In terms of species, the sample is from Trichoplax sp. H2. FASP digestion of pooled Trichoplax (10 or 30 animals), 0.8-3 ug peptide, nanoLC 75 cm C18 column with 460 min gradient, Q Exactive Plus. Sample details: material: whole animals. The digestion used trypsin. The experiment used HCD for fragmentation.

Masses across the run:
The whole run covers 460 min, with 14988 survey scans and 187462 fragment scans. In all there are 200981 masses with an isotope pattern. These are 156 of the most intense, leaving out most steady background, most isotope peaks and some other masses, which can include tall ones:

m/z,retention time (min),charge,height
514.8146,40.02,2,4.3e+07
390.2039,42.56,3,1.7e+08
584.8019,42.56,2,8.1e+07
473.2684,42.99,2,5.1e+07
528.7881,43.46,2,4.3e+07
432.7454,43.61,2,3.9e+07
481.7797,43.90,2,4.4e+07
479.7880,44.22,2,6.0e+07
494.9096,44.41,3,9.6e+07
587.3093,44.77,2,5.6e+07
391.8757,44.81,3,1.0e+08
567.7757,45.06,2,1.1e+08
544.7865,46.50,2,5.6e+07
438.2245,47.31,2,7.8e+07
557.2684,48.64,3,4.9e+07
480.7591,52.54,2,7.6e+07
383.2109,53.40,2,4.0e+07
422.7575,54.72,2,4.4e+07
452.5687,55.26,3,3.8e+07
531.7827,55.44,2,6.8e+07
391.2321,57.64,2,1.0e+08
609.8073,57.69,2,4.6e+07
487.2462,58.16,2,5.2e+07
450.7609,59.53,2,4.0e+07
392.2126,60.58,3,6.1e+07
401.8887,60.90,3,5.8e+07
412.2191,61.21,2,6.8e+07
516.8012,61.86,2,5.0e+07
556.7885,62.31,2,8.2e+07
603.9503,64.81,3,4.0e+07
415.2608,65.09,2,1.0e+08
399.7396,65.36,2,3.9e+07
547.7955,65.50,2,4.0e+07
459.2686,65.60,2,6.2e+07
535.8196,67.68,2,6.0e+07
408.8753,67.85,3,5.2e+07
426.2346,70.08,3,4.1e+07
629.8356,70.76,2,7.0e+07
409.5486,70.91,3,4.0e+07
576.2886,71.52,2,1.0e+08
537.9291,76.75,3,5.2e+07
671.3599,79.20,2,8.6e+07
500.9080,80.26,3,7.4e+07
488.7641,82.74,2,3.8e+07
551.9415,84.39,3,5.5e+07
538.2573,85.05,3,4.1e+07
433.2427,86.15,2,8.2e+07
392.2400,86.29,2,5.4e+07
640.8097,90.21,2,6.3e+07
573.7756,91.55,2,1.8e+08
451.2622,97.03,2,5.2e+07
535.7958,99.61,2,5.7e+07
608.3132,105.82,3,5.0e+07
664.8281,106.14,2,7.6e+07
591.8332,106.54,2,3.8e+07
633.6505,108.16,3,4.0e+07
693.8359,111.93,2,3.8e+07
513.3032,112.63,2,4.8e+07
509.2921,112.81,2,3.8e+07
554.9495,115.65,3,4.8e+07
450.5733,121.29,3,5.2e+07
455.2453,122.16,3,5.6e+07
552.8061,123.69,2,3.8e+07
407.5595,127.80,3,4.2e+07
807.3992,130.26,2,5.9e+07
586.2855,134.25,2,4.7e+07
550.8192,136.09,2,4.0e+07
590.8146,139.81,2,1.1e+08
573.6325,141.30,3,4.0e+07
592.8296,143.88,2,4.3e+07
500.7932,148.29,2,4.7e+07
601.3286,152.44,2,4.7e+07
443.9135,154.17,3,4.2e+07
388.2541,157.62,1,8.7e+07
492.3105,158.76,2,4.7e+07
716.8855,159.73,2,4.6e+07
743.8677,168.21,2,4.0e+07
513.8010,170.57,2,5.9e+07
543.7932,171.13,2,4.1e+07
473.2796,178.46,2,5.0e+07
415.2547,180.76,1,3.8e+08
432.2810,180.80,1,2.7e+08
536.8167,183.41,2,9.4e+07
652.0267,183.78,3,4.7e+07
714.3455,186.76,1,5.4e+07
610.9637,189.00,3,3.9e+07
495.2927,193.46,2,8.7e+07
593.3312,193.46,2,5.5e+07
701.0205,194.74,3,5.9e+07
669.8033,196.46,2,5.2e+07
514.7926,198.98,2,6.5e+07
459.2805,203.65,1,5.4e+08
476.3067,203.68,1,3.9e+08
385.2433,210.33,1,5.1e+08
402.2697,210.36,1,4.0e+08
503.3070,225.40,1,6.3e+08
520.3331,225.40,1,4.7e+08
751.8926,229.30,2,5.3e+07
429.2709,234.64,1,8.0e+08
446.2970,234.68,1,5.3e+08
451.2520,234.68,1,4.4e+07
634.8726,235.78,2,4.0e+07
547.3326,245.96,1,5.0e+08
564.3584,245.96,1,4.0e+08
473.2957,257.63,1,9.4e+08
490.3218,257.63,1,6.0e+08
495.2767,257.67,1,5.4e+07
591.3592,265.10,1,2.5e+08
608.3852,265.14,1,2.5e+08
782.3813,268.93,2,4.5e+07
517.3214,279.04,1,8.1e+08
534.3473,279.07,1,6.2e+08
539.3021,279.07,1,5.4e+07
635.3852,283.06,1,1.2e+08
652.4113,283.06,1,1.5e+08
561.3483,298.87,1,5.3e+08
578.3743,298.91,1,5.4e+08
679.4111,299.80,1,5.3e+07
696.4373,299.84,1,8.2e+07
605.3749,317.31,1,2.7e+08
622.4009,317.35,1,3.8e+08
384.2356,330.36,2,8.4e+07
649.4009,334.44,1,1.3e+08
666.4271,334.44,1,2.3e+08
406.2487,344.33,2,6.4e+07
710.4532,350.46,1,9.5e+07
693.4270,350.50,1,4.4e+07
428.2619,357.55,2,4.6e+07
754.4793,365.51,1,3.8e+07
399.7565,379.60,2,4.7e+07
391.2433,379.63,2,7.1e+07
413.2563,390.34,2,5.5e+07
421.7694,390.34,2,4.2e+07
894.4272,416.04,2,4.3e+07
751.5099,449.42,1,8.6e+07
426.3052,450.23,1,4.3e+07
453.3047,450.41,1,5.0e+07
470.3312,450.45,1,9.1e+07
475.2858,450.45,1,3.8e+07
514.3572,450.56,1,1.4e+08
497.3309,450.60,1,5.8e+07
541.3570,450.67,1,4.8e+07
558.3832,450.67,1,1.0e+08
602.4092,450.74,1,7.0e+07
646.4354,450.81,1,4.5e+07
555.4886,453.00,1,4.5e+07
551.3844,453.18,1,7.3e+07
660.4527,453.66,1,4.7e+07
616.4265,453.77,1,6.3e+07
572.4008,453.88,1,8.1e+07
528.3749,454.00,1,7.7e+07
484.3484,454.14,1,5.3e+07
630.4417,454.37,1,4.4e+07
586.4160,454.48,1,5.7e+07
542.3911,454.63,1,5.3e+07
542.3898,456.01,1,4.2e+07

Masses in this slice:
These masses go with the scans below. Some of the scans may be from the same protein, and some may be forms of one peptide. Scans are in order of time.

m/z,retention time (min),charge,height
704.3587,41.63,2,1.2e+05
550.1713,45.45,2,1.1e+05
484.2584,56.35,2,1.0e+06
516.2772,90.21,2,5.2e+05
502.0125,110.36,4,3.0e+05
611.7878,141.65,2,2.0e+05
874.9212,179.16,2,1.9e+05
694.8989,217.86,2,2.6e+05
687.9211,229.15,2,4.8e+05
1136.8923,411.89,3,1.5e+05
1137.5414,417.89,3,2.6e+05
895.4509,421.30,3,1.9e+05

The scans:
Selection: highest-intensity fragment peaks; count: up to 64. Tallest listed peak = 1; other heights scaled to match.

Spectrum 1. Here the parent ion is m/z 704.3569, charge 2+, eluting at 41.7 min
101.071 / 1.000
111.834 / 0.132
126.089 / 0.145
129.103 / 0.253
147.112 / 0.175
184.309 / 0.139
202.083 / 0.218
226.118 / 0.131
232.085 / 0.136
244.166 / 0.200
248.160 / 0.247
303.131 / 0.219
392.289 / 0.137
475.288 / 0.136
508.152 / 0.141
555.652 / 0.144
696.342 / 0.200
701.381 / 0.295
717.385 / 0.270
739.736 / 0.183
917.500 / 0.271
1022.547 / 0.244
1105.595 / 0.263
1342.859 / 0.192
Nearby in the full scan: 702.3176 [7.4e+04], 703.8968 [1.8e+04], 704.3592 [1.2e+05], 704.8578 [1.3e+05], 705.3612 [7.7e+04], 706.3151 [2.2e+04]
Annotated peaks: no ion series assigned
Proposed peptides: no confident match

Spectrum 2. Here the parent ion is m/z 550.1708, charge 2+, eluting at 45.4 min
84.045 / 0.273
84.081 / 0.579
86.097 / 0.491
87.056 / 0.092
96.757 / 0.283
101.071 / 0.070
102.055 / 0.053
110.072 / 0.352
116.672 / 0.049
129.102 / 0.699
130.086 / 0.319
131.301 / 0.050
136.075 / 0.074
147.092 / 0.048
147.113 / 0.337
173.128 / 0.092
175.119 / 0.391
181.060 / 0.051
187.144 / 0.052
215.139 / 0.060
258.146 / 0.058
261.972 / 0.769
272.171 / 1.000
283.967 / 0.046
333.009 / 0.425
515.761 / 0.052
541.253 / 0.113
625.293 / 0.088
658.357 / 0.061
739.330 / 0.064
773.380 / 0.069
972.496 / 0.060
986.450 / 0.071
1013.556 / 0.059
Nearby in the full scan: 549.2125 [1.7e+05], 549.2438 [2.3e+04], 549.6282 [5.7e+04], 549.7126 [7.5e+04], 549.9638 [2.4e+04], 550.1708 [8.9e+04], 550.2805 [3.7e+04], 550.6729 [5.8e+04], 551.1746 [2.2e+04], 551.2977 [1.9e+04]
Annotated peaks: no ion series assigned
Proposed peptides: not identified

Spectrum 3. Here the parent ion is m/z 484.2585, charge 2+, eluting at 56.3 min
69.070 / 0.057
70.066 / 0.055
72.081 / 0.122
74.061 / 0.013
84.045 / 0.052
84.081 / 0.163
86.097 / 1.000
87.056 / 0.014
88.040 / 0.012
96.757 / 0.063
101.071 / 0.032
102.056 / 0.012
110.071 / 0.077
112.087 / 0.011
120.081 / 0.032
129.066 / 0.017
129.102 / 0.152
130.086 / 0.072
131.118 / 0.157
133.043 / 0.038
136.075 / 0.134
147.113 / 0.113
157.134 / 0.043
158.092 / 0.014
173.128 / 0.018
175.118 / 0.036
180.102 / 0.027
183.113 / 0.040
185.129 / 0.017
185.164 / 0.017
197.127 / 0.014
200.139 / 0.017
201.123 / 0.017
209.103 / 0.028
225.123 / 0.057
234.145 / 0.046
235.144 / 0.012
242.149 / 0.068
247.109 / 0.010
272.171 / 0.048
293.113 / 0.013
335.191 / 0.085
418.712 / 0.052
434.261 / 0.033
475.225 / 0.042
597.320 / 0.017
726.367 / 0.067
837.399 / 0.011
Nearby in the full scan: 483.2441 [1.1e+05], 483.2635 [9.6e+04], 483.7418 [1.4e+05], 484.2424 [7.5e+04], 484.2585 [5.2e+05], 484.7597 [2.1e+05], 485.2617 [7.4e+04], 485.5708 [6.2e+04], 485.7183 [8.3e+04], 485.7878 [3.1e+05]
Annotated peaks: 147.113 -> y1; 234.145 -> y2; 335.191 -> y3; 434.261 -> y4; 597.320 -> y5; 726.367 -> y6; 242.149 -> b2; 129.102 -> y1-H2O; 130.086 -> y1-NH3; 837.399 -> y7-NH3; 418.712 -> y7-H2O 2+; 225.123 -> b2-NH3; 173.128 -> internal VT-CO; 183.113 -> internal VT-H2O; 201.123 -> internal VT; 293.113 -> internal EY; 72.081 -> immonium V; 74.061 -> immonium T; 84.045 -> immonium E-H2O; 84.081 -> immonium K-NH3; 86.097 -> immonium L/I; 101.071 -> immonium Q; 102.056 -> immonium E; 136.075 -> immonium Y
Proposed peptides:
  IQEYVTSK [0.99]
Source protein: Uncharacterized protein (TRIADDRAFT_58361, B3S1W3, Trichoplax adhaerens)

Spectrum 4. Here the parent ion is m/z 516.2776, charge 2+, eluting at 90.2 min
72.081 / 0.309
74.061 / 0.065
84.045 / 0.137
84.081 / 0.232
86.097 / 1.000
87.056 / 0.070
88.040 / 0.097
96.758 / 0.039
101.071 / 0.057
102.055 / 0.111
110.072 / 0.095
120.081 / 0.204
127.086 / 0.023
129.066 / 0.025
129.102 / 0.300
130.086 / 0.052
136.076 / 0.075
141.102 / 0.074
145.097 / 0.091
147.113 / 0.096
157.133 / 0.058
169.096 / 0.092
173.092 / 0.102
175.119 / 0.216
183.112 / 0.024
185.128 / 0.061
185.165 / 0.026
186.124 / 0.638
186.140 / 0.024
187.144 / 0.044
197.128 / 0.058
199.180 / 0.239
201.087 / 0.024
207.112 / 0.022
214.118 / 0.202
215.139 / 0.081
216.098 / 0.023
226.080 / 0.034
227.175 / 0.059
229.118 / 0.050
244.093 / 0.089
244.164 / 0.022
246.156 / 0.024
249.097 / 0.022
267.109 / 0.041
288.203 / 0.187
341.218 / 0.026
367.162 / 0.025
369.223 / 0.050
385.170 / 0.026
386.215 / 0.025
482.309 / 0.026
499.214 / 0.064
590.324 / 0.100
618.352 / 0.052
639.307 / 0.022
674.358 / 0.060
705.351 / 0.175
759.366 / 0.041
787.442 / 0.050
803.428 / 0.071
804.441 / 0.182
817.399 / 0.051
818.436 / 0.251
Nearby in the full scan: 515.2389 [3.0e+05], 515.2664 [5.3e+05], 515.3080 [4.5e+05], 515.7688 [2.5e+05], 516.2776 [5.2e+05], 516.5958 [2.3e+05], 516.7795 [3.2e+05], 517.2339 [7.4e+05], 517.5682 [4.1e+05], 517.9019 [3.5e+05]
Annotated peaks: 175.119 -> y1; 288.203 -> y2; 590.324 -> y5; 705.351 -> y6; 818.436 -> y7; 214.118 -> b2; 639.307 -> b6-H2O; 87.056 -> a1; 186.124 -> a2; 216.098 -> internal QS; 229.118 -> internal ID; 244.093 -> internal DQ; 72.081 -> immonium V; 84.045 -> immonium Q-NH3; 86.097 -> immonium L/I; 88.040 -> immonium D; 101.071 -> immonium Q
Proposed peptides:
  NVIDQSSLR [0.99]
Source protein: ArsA/GET3 Anion-transporting ATPase-like domain-containing protein (TRIADDRAFT_57863, B3S1S0, Trichoplax adhaerens)

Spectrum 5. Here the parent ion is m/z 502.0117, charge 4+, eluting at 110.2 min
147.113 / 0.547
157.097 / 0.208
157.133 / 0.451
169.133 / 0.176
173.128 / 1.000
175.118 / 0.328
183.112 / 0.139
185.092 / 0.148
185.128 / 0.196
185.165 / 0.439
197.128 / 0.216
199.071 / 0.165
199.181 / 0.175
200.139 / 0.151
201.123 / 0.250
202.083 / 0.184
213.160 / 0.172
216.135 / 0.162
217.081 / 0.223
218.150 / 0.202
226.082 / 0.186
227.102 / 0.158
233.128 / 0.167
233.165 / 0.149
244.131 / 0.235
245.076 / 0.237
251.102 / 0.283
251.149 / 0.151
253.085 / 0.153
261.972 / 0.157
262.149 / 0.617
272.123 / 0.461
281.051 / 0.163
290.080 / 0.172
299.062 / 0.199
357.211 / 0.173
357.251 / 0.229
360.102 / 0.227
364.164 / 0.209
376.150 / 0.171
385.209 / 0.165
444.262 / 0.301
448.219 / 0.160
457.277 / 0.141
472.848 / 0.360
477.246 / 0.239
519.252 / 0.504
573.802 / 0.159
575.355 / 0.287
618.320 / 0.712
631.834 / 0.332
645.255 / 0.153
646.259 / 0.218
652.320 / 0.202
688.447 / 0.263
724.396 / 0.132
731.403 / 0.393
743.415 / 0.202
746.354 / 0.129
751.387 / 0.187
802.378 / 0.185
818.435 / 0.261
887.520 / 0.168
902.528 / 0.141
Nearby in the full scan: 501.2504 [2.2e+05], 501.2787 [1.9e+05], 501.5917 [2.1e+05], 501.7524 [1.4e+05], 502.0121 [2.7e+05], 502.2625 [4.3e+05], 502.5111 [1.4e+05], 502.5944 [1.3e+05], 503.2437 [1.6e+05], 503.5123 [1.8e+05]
Annotated peaks: 147.113 -> y1; 575.355 -> y5; 902.528 -> y8; 573.802 -> y10 2+; 457.277 -> b4; 746.354 -> b6
Proposed peptides:
  KVTQC(cam)EIDEDVINVSKK [0.90]
Source protein: Spermidine synthase (TRIADDRAFT_57643, B3S011, Trichoplax adhaerens)

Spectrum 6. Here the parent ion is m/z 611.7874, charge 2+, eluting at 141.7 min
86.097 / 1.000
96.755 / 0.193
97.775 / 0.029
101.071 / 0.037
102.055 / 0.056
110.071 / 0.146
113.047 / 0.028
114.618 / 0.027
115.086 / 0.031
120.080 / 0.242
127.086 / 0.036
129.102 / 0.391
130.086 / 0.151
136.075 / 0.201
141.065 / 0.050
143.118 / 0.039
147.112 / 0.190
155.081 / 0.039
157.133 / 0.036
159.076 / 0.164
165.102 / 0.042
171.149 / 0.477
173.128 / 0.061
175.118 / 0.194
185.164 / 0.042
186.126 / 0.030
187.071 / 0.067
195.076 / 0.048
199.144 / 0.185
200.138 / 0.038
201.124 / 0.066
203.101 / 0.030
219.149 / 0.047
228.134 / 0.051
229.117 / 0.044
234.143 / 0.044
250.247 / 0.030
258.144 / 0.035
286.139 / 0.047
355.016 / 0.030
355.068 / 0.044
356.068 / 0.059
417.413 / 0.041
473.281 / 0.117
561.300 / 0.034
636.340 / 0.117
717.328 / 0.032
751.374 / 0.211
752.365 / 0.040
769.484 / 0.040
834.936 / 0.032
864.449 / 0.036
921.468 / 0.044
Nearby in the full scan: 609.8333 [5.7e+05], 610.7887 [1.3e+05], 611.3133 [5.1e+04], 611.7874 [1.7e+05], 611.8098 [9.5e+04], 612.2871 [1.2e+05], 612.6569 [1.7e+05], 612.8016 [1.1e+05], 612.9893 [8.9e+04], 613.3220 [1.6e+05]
Annotated peaks: 175.118 -> y1; 473.281 -> y5; 636.340 -> y6; 751.374 -> y7; 864.449 -> y8; 921.468 -> y9; 187.071 -> b2; 159.076 -> a2; 228.134 -> internal GGL; 286.139 -> internal DGL; 86.097 -> immonium L/I; 102.055 -> immonium E; 136.075 -> immonium Y
Proposed peptides:
  GEDGLDYGGLAR [0.99]
Source protein: HECT-type E3 ubiquitin transferase (TRIADDRAFT_23972, B3RVX8, Trichoplax adhaerens)

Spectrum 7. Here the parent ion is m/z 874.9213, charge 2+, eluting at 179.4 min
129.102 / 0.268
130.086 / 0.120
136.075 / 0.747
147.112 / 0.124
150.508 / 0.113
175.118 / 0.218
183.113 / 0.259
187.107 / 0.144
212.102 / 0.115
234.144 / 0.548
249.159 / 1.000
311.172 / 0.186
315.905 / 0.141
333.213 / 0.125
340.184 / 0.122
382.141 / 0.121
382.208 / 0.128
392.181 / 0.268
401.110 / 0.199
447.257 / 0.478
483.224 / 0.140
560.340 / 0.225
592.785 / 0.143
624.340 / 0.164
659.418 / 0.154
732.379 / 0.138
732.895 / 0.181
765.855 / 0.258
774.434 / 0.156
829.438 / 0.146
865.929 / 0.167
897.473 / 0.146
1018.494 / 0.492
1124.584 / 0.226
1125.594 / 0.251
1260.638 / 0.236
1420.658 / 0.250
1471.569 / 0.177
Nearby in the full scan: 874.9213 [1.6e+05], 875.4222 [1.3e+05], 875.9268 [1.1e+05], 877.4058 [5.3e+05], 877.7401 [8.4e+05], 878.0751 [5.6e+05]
Annotated peaks: 147.112 -> y1; 234.144 -> y2; 333.213 -> y3; 447.257 -> y4; 560.340 -> y5; 774.434 -> y7; 1018.494 -> y9; 1260.638 -> y11; 1420.658 -> y12; 129.102 -> y1-H2O; 130.086 -> y1-NH3; 765.855 -> y13-H2O 2+; 183.113 -> b2-H2O; 311.172 -> b3-H2O; 187.107 -> internal VS
Proposed peptides:
  VTQC(cam)EIDEDVINVSK [0.99]
Source protein: Spermidine synthase (TRIADDRAFT_57643, B3S011, Trichoplax adhaerens)

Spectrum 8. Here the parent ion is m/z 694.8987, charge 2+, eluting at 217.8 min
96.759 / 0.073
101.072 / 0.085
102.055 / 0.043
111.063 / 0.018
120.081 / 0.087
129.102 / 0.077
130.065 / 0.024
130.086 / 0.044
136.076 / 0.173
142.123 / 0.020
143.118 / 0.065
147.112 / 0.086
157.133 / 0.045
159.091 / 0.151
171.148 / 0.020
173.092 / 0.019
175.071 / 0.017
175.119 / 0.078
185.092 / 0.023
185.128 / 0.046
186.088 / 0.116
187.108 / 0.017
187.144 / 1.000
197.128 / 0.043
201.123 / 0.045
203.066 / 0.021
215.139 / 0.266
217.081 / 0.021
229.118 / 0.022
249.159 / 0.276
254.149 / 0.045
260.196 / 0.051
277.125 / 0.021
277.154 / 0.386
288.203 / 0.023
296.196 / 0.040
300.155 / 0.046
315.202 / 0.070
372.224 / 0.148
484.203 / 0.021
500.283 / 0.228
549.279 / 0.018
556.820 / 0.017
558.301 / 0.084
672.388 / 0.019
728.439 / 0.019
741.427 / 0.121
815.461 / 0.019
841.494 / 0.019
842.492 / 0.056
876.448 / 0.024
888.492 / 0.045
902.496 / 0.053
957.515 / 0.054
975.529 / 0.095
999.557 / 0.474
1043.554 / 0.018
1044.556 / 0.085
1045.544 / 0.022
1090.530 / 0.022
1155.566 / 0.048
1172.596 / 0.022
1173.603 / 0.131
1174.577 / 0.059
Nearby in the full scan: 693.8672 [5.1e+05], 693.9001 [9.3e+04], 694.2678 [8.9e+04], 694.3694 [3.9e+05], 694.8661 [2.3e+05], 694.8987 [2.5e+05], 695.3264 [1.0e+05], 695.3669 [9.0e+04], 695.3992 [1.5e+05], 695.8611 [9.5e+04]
Annotated peaks: 175.119 -> y1; 728.439 -> y7; 815.461 -> y8; 902.496 -> y9; 999.557 -> y10; 500.283 -> y10 2+; 556.820 -> y11 2+; 277.154 -> b2; 372.224 -> b3-H2O; 249.159 -> a2; 101.072 -> immonium Q; 136.076 -> immonium Y
Proposed peptides:
  YLIPSSGIQVVGR [0.99]
Source protein: HECT-type E3 ubiquitin transferase (TRIADDRAFT_23972, B3RVX8, Trichoplax adhaerens)
Probably co-isolated: TIESDGLLWGPAK, 2+, precursor 693.87. Ions: 147.112 -> y1; 215.139 -> b2; 315.202 -> y3; 558.301 -> y5; 841.494 -> y8; 1043.554 -> y10; 1172.596 -> y11

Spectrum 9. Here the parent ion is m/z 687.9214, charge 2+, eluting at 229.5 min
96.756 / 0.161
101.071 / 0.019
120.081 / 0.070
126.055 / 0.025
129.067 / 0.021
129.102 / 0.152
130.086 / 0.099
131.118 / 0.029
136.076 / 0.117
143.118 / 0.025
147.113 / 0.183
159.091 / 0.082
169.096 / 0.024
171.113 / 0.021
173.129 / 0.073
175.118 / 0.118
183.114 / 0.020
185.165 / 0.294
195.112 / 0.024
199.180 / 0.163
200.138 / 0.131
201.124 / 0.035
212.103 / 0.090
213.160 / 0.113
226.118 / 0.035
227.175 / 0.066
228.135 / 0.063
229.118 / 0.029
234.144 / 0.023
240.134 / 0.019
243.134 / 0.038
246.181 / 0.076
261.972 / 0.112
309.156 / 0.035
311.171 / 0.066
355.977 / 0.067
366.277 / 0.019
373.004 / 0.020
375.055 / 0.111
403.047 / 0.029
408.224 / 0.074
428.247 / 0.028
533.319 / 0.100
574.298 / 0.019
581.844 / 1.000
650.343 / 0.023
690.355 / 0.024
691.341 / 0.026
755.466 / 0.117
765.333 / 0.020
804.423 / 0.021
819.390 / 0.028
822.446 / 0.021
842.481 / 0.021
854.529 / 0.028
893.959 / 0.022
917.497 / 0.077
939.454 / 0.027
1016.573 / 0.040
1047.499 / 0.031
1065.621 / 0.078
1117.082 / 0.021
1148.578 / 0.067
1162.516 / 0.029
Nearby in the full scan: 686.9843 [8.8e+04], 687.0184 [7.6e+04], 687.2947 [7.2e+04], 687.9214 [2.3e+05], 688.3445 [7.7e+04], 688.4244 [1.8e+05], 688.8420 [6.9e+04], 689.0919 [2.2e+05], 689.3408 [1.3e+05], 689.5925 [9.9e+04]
Annotated peaks: 147.113 -> y1; 246.181 -> y2; 755.466 -> y7; 854.529 -> y8; 1065.621 -> y10; 533.319 -> y10 2+; 581.844 -> y11 2+; 213.160 -> b2; 1016.573 -> b10; 129.102 -> y1-H2O; 130.086 -> y1-NH3; 185.165 -> a2; 195.112 -> internal PP; 199.180 -> internal IL-CO; 212.103 -> internal PN; 227.175 -> internal IL; 243.134 -> internal EI; 309.156 -> internal PPN; 311.171 -> internal PNV; 408.224 -> internal PPNV
Proposed peptides:
  VLPPNVPGEILVK [0.99]
Source protein: Uncharacterized protein (TRIADDRAFT_58361, B3S1W3, Trichoplax adhaerens)

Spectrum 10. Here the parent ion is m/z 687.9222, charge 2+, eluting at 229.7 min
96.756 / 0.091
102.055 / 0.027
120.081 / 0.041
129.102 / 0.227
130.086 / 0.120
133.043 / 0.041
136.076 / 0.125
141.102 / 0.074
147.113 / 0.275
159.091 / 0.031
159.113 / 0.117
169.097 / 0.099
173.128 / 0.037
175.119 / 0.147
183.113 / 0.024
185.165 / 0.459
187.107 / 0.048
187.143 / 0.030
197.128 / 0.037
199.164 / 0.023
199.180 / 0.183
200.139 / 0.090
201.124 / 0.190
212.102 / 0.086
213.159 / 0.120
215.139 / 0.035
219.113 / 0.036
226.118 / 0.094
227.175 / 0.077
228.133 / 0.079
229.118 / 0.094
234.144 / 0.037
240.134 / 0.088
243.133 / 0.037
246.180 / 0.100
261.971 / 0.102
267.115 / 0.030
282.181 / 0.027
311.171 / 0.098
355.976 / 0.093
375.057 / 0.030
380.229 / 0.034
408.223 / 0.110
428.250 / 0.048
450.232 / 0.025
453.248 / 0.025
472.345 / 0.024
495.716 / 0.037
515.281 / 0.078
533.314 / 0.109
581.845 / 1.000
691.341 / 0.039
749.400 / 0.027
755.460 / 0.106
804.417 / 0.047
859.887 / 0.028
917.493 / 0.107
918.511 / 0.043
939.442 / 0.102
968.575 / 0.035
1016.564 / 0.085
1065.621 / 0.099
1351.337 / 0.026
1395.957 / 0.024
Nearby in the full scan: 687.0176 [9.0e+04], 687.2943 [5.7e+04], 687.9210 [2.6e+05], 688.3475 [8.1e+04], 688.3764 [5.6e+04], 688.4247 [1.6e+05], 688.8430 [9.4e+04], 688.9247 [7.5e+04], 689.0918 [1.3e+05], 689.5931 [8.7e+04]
Same precursor as scan 9 and at about the same time. Shared peaks include scan 9's b2, b10, y1, y2, y7, y10, y10 2+ and y11 2+.
Annotated peaks: 147.113 -> y1; 246.180 -> y2; 472.345 -> y4; 755.460 -> y7; 968.575 -> y9; 1065.621 -> y10; 533.314 -> y10 2+; 581.845 -> y11 2+; 213.159 -> b2; 1016.564 -> b10; 129.102 -> y1-H2O; 130.086 -> y1-NH3; 185.165 -> a2; 197.128 -> internal VP; 199.180 -> internal IL-CO; 212.102 -> internal PN; 215.139 -> internal EI-CO; 227.175 -> internal IL; 243.133 -> internal EI; 311.171 -> internal PNV; 408.223 -> internal PPNV; 102.055 -> immonium E
Proposed peptides:
  VLPPNVPGEILVK [0.99]
Source protein: Uncharacterized protein (TRIADDRAFT_58361, B3S1W3, Trichoplax adhaerens)

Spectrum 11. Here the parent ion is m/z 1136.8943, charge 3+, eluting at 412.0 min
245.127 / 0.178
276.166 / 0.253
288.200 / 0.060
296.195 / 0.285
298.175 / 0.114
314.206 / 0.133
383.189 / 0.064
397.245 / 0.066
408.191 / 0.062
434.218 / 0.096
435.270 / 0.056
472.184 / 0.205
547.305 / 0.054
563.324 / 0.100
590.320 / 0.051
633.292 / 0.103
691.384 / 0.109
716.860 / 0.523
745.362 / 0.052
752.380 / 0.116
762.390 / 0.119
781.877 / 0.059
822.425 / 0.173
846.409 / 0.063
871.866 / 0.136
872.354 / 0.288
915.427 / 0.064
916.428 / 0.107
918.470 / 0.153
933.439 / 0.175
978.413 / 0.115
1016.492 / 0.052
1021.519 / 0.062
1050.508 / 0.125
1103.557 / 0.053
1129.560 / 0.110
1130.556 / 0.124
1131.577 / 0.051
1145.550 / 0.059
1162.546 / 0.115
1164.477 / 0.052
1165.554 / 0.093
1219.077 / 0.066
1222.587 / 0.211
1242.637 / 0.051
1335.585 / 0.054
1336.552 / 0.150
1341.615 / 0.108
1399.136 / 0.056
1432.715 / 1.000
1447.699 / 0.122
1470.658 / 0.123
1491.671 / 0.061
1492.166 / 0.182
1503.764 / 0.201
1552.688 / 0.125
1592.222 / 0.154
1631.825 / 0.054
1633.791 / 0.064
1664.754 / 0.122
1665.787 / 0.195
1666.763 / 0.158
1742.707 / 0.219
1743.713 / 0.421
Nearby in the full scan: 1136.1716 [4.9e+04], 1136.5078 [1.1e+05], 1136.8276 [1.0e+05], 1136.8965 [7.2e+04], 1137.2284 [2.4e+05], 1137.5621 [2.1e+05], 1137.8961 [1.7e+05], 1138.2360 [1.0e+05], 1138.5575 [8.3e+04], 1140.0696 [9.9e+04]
Annotated peaks: 288.200 -> y2; 435.270 -> y3; 563.324 -> y4; 691.384 -> y5; 822.425 -> y6; 1165.554 -> y9; 1222.587 -> y10; 1432.715 -> y12; 716.860 -> y12 2+; 1503.764 -> y13; 752.380 -> y13 2+; 1631.825 -> y15; 298.175 -> b3; 397.245 -> b4; 918.470 -> b8; 781.877 -> b14 2+; 1633.791 -> b15; 383.189 -> internal PLGD
Proposed peptides:
  SPLVDKYDLSSLEDAGSGAAPLGDEVMQQFLR [0.90]
Source protein: Uncharacterized protein (TRIADDRAFT_58361, B3S1W3, Trichoplax adhaerens)

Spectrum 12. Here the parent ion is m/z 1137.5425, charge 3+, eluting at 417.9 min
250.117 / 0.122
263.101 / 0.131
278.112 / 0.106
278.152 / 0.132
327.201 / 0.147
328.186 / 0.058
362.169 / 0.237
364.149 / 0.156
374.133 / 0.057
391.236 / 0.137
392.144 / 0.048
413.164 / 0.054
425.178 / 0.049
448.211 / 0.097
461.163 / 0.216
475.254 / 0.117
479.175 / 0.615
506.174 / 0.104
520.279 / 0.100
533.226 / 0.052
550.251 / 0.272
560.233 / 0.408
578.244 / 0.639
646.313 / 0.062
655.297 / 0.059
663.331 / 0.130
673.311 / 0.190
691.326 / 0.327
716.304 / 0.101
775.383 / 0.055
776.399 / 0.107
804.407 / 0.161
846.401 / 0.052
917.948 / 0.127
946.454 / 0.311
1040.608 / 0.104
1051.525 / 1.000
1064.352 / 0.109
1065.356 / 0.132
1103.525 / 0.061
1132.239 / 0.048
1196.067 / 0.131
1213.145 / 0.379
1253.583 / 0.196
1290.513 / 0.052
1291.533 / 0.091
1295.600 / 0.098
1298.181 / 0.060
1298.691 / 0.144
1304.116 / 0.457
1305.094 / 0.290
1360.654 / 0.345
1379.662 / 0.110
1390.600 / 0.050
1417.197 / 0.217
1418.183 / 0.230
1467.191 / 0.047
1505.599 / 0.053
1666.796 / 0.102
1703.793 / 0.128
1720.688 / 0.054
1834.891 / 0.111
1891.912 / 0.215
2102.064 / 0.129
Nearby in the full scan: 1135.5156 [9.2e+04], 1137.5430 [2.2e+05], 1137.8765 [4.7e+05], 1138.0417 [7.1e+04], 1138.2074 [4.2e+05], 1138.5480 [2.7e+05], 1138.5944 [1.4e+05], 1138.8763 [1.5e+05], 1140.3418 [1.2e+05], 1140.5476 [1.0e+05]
Annotated peaks: 278.152 -> y2; 391.236 -> y3; 520.279 -> y4; 846.401 -> y6; 1103.525 -> y8; 1379.662 -> y10; 1666.796 -> y13; 1834.891 -> y15; 917.948 -> y15 2+; 1891.912 -> y16; 946.454 -> y16 2+; 2102.064 -> y18; 1051.525 -> y18 2+; 1196.067 -> y21 2+; 1253.583 -> y22 2+; 1304.116 -> y23 2+; 1360.654 -> y24 2+; 1417.197 -> y25 2+; 364.149 -> b3; 479.175 -> b4; 578.244 -> b5; 691.326 -> b6; 804.407 -> b7; 1295.600 -> y23-NH3 2+; 461.163 -> b4-H2O; 560.233 -> b5-H2O; 673.311 -> b6-H2O; 550.251 -> a5; 663.331 -> a6; 263.101 -> internal FD; 328.186 -> internal DVI; 362.169 -> internal FDV; 374.133 -> internal EFD-H2O; 392.144 -> internal EFD; 475.254 -> internal FDVI
Proposed peptides:
  SEFDVIITDSSDPIGPASSLFEKEYYELMK [0.99]
Source protein: Spermidine synthase (TRIADDRAFT_57643, B3S011, Trichoplax adhaerens)

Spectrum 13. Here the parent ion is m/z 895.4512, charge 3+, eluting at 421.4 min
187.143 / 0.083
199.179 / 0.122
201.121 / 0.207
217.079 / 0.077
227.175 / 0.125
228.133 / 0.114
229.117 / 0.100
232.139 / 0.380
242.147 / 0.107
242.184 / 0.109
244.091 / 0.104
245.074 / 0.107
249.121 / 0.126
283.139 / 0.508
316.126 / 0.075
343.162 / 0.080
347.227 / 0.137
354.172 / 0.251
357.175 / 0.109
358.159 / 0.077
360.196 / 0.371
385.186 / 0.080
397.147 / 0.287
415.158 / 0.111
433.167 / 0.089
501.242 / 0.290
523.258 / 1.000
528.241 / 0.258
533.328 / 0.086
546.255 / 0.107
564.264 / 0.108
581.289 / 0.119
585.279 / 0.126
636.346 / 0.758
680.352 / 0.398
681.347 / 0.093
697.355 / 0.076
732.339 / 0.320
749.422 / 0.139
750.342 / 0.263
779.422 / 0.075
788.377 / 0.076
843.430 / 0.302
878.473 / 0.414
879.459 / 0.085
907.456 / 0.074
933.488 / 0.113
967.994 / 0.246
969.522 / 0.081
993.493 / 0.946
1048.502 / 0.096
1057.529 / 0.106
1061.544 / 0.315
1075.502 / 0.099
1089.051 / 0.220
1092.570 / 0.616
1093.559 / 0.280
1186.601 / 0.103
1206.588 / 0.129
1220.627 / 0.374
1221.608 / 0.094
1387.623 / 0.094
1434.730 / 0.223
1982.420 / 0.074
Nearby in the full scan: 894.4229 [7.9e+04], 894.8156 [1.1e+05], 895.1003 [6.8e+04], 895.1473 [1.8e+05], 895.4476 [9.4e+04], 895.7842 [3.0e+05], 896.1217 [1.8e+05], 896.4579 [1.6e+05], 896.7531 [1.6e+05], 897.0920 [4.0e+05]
Annotated peaks: 232.139 -> y2; 360.196 -> y3; 523.258 -> y4; 636.346 -> y5; 749.422 -> y6; 878.473 -> y7; 993.493 -> y8; 1092.570 -> y9; 1220.627 -> y10; 1434.730 -> y12; 967.994 -> y17 2+; 564.264 -> b5; 750.342 -> b6; 433.167 -> b4-H2O; 546.255 -> b5-H2O; 732.339 -> b6-H2O; 249.121 -> a2; 199.179 -> internal IL-CO; 201.121 -> internal SL; 217.079 -> internal DE-CO; 227.175 -> internal IL; 228.133 -> internal QV; 242.147 -> internal LQ; 245.074 -> internal DE; 283.139 -> internal PGQ; 354.172 -> internal PGQA; 358.159 -> internal DEI; 501.242 -> internal PGQAF
Proposed peptides:
  EFSSLWPGQAFTLQVDEILYQGR [0.99]
Source protein: Spermidine synthase (TRIADDRAFT_57643, B3S011, Trichoplax adhaerens)

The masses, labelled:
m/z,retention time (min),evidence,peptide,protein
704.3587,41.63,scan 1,no label,-
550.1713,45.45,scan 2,no label,-
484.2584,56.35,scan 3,IQEYVTSK,Uncharacterized protein (B3S1W3)
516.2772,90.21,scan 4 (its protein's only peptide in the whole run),NVIDQSSLR,ArsA/GET3 Anion-transporting ATPase-like domain-containing protein (B3S1S0) (rests on one peptide)
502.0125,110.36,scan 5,KVTQC(cam)EIDEDVINVSKK,Spermidine synthase (B3S011)
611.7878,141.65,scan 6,GEDGLDYGGLAR,HECT-type E3 ubiquitin transferase (B3RVX8)
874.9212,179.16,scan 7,VTQC(cam)EIDEDVINVSK,Spermidine synthase (B3S011)
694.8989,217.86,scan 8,YLIPSSGIQVVGR,HECT-type E3 ubiquitin transferase (B3RVX8)
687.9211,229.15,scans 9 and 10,VLPPNVPGEILVK,Uncharacterized protein (B3S1W3)
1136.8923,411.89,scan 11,SPLVDKYDLSSLEDAGSGAAPLGDEVMQQFLR,Uncharacterized protein (B3S1W3)
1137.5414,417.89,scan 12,SEFDVIITDSSDPIGPASSLFEKEYYELMK,Spermidine synthase (B3S011)
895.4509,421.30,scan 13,EFSSLWPGQAFTLQVDEILYQGR,Spermidine synthase (B3S011)

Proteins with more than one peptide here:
- Scans 3, 9, 10 and 11: 3 peptides of Uncharacterized protein (TRIADDRAFT_58361, B3S1W3, Trichoplax adhaerens). These scans cover residues 316-347, 400-412 and 519-526 of its 569 residues.
- Scans 5, 7, 12 and 13: 4 peptides of Spermidine synthase (TRIADDRAFT_57643, B3S011, Trichoplax adhaerens). These scans cover residues 21-43, 117-133 and 163-192 of its 291 residues.
- Scans 6 and 8: 2 peptides of HECT-type E3 ubiquitin transferase (TRIADDRAFT_23972, B3RVX8, Trichoplax adhaerens). These scans cover residues 110-122 and 261-272 of its 581 residues.